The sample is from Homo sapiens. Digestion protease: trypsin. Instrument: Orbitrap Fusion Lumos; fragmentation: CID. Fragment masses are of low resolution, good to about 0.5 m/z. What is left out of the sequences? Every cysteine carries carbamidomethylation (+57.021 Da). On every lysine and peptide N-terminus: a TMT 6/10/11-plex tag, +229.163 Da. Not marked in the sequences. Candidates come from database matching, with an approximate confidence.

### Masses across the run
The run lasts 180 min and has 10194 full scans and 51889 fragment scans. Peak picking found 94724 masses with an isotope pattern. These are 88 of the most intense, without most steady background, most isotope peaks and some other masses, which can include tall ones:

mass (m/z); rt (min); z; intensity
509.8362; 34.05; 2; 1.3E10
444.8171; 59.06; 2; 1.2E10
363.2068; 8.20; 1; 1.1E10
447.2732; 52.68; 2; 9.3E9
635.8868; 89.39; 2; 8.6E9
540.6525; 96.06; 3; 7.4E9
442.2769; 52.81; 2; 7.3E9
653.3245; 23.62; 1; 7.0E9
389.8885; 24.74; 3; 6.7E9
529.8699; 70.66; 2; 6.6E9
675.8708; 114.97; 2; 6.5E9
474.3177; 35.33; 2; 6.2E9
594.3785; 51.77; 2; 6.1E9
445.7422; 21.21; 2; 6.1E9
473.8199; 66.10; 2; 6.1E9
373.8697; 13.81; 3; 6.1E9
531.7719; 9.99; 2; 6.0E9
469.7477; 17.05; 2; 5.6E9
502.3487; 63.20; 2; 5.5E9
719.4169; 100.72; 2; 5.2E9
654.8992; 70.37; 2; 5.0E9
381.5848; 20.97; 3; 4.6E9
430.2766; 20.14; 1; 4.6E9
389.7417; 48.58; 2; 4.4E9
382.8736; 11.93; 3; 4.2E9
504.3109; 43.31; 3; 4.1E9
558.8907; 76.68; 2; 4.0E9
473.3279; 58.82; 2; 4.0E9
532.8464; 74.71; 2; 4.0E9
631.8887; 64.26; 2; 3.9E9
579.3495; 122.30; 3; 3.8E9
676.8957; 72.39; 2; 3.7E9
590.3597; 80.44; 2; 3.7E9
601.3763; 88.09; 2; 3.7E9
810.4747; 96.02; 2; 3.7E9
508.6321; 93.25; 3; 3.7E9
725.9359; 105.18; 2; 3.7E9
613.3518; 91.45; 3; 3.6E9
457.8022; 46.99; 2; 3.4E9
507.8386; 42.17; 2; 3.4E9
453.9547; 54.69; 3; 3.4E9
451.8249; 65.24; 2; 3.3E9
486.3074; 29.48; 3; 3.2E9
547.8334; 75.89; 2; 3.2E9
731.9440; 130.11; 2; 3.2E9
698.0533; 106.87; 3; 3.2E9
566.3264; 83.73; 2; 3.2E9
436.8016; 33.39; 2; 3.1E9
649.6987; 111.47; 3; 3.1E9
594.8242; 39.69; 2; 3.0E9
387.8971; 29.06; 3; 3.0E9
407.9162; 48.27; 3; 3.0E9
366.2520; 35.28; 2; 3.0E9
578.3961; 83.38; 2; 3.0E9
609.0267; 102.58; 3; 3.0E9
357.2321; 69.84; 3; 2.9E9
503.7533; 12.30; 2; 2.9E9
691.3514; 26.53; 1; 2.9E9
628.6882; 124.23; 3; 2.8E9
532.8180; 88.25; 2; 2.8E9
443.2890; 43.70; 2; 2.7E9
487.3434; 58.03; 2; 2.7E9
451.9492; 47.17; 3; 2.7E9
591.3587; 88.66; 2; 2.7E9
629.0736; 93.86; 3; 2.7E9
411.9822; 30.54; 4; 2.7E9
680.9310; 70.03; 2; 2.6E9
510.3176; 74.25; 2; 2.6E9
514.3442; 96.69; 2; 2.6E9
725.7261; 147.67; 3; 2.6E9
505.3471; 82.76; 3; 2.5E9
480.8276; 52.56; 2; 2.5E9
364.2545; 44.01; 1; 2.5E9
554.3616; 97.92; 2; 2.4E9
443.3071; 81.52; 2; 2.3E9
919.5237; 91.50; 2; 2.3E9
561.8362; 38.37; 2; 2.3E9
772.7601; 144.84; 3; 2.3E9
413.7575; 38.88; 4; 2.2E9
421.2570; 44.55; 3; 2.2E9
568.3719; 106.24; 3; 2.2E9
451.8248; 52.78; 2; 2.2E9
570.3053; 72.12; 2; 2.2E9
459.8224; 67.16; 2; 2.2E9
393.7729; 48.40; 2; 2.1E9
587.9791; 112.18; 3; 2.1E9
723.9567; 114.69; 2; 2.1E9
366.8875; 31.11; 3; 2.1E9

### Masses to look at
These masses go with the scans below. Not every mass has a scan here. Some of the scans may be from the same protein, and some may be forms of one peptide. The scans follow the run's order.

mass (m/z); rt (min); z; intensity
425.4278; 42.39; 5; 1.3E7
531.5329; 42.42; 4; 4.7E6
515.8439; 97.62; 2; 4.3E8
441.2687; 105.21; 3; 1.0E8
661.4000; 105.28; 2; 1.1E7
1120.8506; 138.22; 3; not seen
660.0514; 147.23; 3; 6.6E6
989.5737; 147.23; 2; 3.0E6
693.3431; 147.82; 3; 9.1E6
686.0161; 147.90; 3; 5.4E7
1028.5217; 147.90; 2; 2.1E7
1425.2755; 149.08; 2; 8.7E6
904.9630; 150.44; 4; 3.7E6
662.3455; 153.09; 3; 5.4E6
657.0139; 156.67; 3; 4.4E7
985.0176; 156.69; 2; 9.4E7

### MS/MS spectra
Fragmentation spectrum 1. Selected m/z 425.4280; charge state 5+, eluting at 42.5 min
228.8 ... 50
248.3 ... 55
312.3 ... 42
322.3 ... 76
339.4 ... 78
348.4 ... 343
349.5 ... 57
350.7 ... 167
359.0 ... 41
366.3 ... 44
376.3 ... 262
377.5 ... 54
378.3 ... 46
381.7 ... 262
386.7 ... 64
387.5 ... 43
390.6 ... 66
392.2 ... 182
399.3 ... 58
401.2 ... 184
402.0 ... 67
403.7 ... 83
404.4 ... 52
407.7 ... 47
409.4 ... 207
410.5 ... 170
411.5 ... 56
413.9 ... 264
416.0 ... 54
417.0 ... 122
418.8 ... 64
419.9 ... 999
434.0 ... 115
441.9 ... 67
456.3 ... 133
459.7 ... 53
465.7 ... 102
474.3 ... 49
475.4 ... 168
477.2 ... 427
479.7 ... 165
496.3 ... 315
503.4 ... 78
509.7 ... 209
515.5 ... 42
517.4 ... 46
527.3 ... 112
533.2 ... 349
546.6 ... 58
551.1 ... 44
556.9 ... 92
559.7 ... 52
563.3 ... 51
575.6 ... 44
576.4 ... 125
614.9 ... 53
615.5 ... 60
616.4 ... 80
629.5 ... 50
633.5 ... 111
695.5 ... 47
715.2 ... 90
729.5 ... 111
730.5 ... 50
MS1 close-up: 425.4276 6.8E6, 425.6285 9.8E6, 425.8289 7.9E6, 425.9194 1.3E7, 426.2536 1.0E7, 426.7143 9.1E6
Candidate sequences: {"CLLLHPAGHAEPAAGSHR": 0.99}
Identified fragments: y2 = 312.3, y3 = 399.3, y4 = 456.3, y5 = 527.3, y7 = 695.5, y7++ = 348.4, y13+++ = 419.9, y14+++ = 465.7, b3 = 616.4, b4 = 729.5, b11++ = 715.2, b11+++ = 477.2, b13+++ = 533.2, b14+++ = 556.9, a2 = 475.4, b5++ or b10+++ = 434.0, b4 iso1 = 730.5

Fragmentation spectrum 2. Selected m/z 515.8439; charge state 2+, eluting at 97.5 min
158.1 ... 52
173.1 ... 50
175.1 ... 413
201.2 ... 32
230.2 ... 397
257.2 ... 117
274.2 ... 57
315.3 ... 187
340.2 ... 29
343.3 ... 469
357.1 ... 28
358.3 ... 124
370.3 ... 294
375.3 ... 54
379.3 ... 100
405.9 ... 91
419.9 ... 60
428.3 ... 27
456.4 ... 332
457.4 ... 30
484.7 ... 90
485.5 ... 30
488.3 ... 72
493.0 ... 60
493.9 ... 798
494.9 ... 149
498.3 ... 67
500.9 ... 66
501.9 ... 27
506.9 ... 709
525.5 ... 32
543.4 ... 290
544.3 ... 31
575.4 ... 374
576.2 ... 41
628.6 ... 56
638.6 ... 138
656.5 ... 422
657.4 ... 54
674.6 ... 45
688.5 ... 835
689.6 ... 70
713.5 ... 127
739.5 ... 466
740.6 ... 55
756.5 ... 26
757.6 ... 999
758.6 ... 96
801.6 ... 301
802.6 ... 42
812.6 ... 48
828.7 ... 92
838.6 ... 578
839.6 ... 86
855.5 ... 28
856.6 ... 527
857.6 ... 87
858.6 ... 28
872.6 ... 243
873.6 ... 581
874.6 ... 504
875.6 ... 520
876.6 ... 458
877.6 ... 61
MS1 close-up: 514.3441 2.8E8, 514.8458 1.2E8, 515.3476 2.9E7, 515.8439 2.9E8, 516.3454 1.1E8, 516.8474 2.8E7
Candidate sequences: {"LLSITVR": 0.99}
Identified fragments: y1 = 175.1, y2 = 274.2, y3 = 375.3, y4 = 488.3, y5 = 575.4, y6 = 688.5, b1 = 343.3, b2 = 456.4, b3 = 543.4, b4 = 656.5, b5 = 757.6, b6 = 856.6, y1-NH3 = 158.1, y2-NH3 = 257.2, y3-NH3 = 358.3, b3-H2O = 525.5, b4-H2O = 638.6, b5-H2O = 739.5, b6-H2O = 838.6, a1 = 315.3, a2 = 428.3, a6 = 828.7, p-H2O++ = 506.9, b2 iso1 = 457.4, b3 iso1 = 544.3, y5 iso1 = 576.2, b4 iso1 = 657.4, y6 iso1 = 689.6, b5-H2O iso1 = 740.6, b5 iso1 = 758.6, b6-H2O iso1 = 839.6, b6 iso1 = 857.6

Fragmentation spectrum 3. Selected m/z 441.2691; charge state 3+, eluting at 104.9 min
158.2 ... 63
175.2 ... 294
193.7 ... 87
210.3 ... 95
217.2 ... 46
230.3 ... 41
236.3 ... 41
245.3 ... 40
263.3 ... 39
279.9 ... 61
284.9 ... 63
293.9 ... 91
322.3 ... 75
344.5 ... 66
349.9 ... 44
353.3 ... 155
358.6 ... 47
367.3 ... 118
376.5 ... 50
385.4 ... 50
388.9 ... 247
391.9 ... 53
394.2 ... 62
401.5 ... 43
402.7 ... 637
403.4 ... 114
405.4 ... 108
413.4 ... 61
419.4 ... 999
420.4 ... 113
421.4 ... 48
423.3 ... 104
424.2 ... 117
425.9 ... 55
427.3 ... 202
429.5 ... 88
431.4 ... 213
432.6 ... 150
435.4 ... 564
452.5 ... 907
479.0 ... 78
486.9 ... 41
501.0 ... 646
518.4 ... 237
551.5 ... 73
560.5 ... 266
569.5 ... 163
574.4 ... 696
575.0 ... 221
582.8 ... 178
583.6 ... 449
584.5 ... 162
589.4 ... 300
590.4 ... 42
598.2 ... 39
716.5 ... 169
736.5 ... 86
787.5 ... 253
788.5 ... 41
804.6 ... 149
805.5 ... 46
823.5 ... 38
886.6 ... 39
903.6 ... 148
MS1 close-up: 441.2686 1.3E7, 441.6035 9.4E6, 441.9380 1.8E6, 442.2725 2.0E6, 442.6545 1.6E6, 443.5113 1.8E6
Candidate sequences: {"RLSFAVPFR": 0.99}
Identified fragments: y1 = 175.2, y2 = 322.3, y3 = 419.4, y3++ = 210.3, y4 = 518.4, y5 = 589.4, y6 = 736.5, y7 = 823.5, b1++ = 193.7, b3++ = 293.9, b4++ = 367.3, b5 = 804.6, b5++ = 402.7, b6 = 903.6, b6++ = 452.5, b7++ = 501.0, b8++ = 574.4, y1-NH3 = 158.2, b3-NH3 = 569.5, b4-NH3 = 716.5, b5-NH3 = 787.5, b6-NH3 = 886.6, p-H2O+++ = 435.4, y3 iso1 = 420.4, y5 iso1 = 590.4, b5-NH3 iso1 = 788.5

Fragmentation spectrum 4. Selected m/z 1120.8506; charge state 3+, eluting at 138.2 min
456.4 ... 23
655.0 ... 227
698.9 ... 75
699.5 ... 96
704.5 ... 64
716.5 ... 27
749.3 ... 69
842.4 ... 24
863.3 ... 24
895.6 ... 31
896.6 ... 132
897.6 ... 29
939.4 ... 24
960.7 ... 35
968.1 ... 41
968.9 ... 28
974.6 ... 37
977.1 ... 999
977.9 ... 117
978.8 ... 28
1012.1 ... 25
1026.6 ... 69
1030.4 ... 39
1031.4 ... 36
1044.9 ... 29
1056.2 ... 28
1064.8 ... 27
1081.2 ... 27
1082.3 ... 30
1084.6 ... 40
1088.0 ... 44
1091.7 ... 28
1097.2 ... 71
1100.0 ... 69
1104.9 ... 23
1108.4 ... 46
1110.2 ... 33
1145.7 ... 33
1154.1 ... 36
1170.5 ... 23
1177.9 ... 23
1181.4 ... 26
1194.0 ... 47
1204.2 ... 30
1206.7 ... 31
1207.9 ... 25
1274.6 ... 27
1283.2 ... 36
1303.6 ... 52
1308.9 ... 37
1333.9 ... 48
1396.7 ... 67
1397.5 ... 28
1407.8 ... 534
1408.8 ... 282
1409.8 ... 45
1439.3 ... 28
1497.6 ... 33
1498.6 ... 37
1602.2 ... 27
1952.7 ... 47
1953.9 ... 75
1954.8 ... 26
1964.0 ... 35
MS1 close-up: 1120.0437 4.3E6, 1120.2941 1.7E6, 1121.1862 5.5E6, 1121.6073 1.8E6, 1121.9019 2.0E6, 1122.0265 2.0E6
Candidate sequences: {"LQLNYLGNYVPN[Deamidated]GWTPEGGCGFCNQDR as its M+1 isotope": 0.90}
Identified fragments: y7 = 896.6, y10 = 1170.5, y12 = 1396.7, y13 = 1497.6, y13++ = 749.3, y14++ = 842.4, y17 = 1952.7, y17++ = 977.1, y18++ = 1026.6, b6 = 974.6, b8 = 1145.7, b9 = 1308.9, b9++ = 655.0, b10 = 1407.8, b15 = 1964.0, y7 iso1 = 897.6, y12 iso1 = 1397.5, b10 iso1 = 1408.8, y13 iso1 = 1498.6

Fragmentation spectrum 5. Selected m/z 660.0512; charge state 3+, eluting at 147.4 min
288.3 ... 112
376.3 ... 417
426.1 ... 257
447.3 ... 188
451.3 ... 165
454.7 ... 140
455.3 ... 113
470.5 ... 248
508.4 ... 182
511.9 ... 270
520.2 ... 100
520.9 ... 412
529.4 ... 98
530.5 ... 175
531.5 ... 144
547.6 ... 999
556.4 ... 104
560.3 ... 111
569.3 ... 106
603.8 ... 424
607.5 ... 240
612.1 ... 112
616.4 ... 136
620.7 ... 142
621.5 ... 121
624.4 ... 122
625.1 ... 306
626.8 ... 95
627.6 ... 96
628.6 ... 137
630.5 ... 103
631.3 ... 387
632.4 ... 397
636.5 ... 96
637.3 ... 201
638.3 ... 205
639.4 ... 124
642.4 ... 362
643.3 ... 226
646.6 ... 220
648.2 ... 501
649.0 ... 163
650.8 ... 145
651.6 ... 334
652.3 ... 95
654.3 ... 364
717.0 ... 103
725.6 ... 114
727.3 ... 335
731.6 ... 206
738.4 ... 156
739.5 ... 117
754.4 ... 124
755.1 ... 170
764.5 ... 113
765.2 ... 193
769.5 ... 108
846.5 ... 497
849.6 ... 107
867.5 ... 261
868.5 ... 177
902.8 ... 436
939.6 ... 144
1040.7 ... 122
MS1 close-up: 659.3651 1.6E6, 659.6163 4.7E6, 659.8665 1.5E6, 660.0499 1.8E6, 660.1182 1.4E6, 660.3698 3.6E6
Candidate sequences: {"LLVITVATAETEGYLR": 0.99}
Identified fragments: y2 = 288.3, y3 = 451.3, y4 = 508.4, y5 = 637.3, y6 = 738.4, y7 = 867.5, y9++ = 520.2, b5 = 769.5, b7 = 939.6, b8 = 1040.7, b13++ = 764.5, b15++ = 902.8, b9-H2O++ = 547.6, p-H2O+++ = 654.3

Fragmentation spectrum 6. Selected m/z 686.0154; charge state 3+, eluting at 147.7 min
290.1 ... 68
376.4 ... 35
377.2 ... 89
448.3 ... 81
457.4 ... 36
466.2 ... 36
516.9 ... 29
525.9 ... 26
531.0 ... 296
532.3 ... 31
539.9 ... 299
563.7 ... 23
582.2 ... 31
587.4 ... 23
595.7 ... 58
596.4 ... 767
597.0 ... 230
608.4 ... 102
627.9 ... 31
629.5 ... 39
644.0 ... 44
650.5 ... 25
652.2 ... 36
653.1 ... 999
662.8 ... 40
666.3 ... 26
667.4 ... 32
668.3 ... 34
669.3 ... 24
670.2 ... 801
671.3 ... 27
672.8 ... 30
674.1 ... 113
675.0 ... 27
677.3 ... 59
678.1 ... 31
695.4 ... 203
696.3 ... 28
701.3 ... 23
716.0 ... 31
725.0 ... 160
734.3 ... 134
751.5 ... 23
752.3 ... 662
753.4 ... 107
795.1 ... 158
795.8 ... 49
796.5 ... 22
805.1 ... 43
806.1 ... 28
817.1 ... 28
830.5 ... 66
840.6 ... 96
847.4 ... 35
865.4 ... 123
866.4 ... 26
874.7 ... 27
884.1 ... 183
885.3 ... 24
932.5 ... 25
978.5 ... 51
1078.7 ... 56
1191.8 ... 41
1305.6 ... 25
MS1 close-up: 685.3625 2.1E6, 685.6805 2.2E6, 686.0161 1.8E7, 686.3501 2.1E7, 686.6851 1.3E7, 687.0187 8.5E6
Candidate sequences: {"FNPIETFLLGSCASDR": 0.99}
Identified fragments: y2 = 290.1, y4 = 448.3, y5 = 608.4, y6 = 695.4, y7 = 752.3, y8 = 865.4, y9 = 978.5, b5 = 830.5, b7 = 1078.7, b7++ = 539.9, b8 = 1191.8, b8++ = 596.4, b9++ = 653.1, b11++ = 725.0, b12++ = 805.1, b14++ = 884.1, y7-H2O = 734.3, y8-H2O = 847.4, b15-H2O++ = 932.5, y15++ or b13++ = 840.6, y6 iso1 = 696.3, y7 iso1 = 753.4, y8 iso1 = 866.4

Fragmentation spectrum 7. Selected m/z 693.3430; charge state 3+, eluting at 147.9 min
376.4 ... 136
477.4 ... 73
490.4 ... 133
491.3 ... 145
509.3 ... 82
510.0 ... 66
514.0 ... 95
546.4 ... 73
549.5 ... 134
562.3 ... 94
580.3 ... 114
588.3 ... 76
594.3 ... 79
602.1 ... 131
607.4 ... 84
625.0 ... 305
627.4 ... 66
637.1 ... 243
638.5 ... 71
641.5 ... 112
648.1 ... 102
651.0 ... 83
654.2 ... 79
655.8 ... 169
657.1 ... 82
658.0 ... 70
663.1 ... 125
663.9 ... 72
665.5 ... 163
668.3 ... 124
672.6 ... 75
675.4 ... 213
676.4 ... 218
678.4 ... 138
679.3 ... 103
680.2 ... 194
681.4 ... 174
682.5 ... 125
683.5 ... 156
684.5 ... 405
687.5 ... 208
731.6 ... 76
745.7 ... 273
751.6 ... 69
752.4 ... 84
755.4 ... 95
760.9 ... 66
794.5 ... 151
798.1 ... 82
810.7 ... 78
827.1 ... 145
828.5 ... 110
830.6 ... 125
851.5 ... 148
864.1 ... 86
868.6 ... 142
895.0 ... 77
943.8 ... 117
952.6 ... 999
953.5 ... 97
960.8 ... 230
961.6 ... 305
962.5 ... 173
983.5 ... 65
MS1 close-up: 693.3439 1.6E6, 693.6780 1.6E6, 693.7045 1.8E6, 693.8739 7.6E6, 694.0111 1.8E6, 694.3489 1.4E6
Candidate sequences: not identified

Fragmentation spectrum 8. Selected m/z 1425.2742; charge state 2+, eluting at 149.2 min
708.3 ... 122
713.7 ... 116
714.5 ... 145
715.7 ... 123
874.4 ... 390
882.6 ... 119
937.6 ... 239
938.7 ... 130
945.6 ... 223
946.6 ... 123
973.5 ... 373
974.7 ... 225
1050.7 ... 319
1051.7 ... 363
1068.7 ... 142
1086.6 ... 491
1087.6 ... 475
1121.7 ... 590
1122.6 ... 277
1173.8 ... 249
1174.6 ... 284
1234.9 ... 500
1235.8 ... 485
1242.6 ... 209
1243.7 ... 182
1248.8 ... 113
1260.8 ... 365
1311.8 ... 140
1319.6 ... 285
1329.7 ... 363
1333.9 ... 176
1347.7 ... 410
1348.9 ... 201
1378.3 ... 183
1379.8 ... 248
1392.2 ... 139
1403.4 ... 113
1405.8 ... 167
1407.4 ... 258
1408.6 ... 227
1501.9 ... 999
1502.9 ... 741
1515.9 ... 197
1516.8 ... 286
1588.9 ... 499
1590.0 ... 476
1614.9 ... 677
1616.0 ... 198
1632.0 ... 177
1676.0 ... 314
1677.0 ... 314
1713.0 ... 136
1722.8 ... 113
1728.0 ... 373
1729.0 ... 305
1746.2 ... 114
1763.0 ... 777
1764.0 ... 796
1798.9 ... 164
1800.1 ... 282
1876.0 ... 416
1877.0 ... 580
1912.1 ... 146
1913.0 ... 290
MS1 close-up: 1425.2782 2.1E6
Candidate sequences: {"GLGQECVLSSSPAVLALQTSLVFSR as its M+1 isotope": 0.99}
Identified fragments: y6 = 708.3, y8 = 937.6, y9 = 1050.7, y10 = 1121.7, y11 = 1234.9, y12 = 1333.9, y14 = 1501.9, y15 = 1588.9, y16 = 1676.0, y17 = 1763.0, y18 = 1876.0, b5 = 714.5, b6 = 874.4, b7 = 973.5, b8 = 1086.6, b9 = 1173.8, b10 = 1260.8, b11 = 1347.7, b13 = 1515.9, b14 = 1614.9, b15 = 1728.0, b16 = 1798.9, b17 = 1912.1, b10-H2O = 1242.6, b11-H2O = 1329.7, a7 = 945.6, y8 iso1 = 938.7, b7 iso1 = 974.7, y10 iso1 = 1122.6, y11 iso1 = 1235.8, b11 iso1 = 1348.9, y14 iso1 = 1502.9, y15 iso1 = 1590.0, b14 iso1 = 1616.0, y16 iso1 = 1677.0, b15 iso1 = 1729.0, y17 iso1 = 1764.0, y18 iso1 = 1877.0

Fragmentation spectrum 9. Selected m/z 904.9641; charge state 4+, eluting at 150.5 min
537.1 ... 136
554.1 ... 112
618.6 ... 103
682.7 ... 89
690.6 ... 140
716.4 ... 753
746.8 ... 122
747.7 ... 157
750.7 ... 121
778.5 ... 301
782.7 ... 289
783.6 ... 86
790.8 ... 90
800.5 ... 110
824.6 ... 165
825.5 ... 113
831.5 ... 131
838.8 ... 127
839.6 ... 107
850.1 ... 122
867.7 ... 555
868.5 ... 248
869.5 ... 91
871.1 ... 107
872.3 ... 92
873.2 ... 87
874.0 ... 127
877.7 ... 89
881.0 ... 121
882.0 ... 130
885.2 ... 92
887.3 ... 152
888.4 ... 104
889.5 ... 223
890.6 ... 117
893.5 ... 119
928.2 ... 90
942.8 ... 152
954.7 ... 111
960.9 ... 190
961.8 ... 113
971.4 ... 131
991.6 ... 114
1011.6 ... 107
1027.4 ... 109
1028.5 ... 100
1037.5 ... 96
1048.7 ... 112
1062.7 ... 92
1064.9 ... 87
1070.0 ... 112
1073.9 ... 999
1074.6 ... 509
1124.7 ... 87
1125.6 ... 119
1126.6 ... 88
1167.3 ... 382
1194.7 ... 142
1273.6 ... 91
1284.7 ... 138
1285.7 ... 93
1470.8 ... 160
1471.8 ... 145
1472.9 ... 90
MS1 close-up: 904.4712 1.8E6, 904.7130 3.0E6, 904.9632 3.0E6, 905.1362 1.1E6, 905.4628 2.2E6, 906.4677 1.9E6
Candidate sequences: {"LLFSAESFCWPEWGLAEQYPEVGTGKR as its M+1 isotope": 0.98}
Identified fragments: y5 = 747.7, y8++ = 537.1, y9++ = 618.6, y10++ = 682.7, y12++ = 782.7, y14++ = 867.7, y15++ = 960.9, y17++ = 1073.9, y17+++ = 716.4, y18+++ = 778.5, b8 = 1124.7, b15++ = 1027.4, b16++ = 1062.7, y4 or b4 = 690.6

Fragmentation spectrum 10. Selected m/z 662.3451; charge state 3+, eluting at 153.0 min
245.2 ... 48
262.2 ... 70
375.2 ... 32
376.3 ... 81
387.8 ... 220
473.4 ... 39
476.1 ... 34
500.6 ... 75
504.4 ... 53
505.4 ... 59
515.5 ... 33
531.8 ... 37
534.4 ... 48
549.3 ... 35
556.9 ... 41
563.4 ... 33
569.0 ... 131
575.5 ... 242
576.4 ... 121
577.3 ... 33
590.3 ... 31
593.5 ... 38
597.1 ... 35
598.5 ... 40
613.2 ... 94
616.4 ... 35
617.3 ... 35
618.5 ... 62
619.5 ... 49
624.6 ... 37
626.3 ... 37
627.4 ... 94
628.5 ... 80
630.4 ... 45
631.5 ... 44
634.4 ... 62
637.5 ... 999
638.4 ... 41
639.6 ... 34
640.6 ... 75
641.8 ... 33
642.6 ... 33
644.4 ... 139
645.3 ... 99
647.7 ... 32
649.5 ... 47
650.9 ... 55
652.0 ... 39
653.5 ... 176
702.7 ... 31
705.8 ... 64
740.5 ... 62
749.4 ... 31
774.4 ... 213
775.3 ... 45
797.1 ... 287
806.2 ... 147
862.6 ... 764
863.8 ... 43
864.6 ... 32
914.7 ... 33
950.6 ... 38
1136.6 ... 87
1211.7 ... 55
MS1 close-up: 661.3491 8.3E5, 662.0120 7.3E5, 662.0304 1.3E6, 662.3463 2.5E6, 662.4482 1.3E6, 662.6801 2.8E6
Candidate sequences: {"GADPGM[Oxidation]PEPTVLSLLWG": 0.90}
Identified fragments: y2 = 262.2, y3 = 375.2, y5 = 575.5, y11 = 1211.7, b3 = 473.4, b5 = 627.4, b6 = 774.4, b6++ = 387.8, b11++ = 649.5, b13++ = 749.4, b14++ = 806.2, b15++ = 862.6, b14-H2O++ = 797.1, y5 iso1 = 576.4, b6 iso1 = 775.3

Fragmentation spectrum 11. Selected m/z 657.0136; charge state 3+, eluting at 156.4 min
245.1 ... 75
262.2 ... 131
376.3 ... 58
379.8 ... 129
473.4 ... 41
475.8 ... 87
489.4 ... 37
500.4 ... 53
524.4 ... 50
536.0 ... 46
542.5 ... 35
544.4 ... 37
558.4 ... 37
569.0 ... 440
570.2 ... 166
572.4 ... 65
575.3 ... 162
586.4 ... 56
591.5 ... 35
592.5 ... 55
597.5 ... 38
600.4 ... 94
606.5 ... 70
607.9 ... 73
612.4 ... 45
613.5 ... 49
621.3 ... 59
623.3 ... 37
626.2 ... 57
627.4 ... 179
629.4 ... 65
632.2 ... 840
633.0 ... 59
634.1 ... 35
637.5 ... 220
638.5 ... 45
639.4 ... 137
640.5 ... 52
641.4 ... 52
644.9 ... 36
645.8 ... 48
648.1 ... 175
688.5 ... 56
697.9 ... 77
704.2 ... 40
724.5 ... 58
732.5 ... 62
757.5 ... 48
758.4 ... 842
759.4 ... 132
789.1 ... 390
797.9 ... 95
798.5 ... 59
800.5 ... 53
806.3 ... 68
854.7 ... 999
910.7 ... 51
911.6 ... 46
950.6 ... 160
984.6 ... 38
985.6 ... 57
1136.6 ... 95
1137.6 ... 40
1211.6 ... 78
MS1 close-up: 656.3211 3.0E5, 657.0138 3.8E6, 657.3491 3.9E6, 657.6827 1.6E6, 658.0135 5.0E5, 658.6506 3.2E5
Compared with scan 10, this peptide measures about 15.99 Da lighter. Shared peaks include scan 10's b3, b5, y2, y5 and y11. Moved by the same mass, divided by the ion's charge: that scan's b6 to 758.4, b6++ to 379.8, b11++ to 641.4, b14++ to 797.9, b15++ to 854.7.
Candidate sequences: {"GADPGMPEPTVLSLLWG": 0.99}
Identified fragments: y2 = 262.2, y5 = 575.3, y6 = 688.5, y9 = 985.6, y11 = 1211.6, b3 = 473.4, b5 = 627.4, b6 = 758.4, b6++ = 379.8, b8 = 984.6, b11++ = 641.4, b12++ = 697.9, b14++ = 797.9, b15++ = 854.7, b14-H2O++ = 789.1, b6 iso1 = 759.4

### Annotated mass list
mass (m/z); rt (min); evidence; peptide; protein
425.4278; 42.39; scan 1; CLLLHPAGHAEPAAGSHR; WRNIP1
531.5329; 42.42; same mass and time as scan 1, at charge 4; CLLLHPAGHAEPAAGSHR; WRNIP1
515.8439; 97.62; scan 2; LLSITVR; PRKDC
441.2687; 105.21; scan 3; RLSFAVPFR; PRKDC
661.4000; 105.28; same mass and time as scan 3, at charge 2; RLSFAVPFR; PRKDC
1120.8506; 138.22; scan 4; LQLNYLGNYVPN[Deamidated]GWTPEGGCGFCNQDR as its M+1 isotope; PLOD3
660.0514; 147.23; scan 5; LLVITVATAETEGYLR; PLOD3
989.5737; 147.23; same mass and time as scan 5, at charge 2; LLVITVATAETEGYLR; PLOD3
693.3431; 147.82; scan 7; not assigned; -
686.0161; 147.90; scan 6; FNPIETFLLGSCASDR; DCAF13
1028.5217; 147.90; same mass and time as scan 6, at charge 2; FNPIETFLLGSCASDR; DCAF13
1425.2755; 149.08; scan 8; GLGQECVLSSSPAVLALQTSLVFSR as its M+1 isotope; PRKDC
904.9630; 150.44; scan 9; LLFSAESFCWPEWGLAEQYPEVGTGKR as its M+1 isotope; PLOD3
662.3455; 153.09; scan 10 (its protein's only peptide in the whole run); GADPGM[Oxidation]PEPTVLSLLWG; TOMM7 (rests on one peptide)
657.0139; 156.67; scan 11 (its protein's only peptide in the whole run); GADPGMPEPTVLSLLWG; TOMM7 (rests on one peptide)
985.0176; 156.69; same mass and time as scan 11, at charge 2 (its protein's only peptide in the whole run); GADPGMPEPTVLSLLWG; TOMM7 (rests on one peptide)

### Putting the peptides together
- Scans 2, 3 and 8: 3 peptides of DNA-dependent protein kinase catalytic subunit (PRKDC, P78527). These scans cover residues 37-61, 669-675 and 891-899 of its 4128 residues.
- Scans 4, 5 and 9: 3 peptides of Multifunctional procollagen lysine hydroxylase and glycosyltransferase LH3 (PLOD3, O60568). These scans cover residues 39-54, 136-162 and 260-286 of its 738 residues.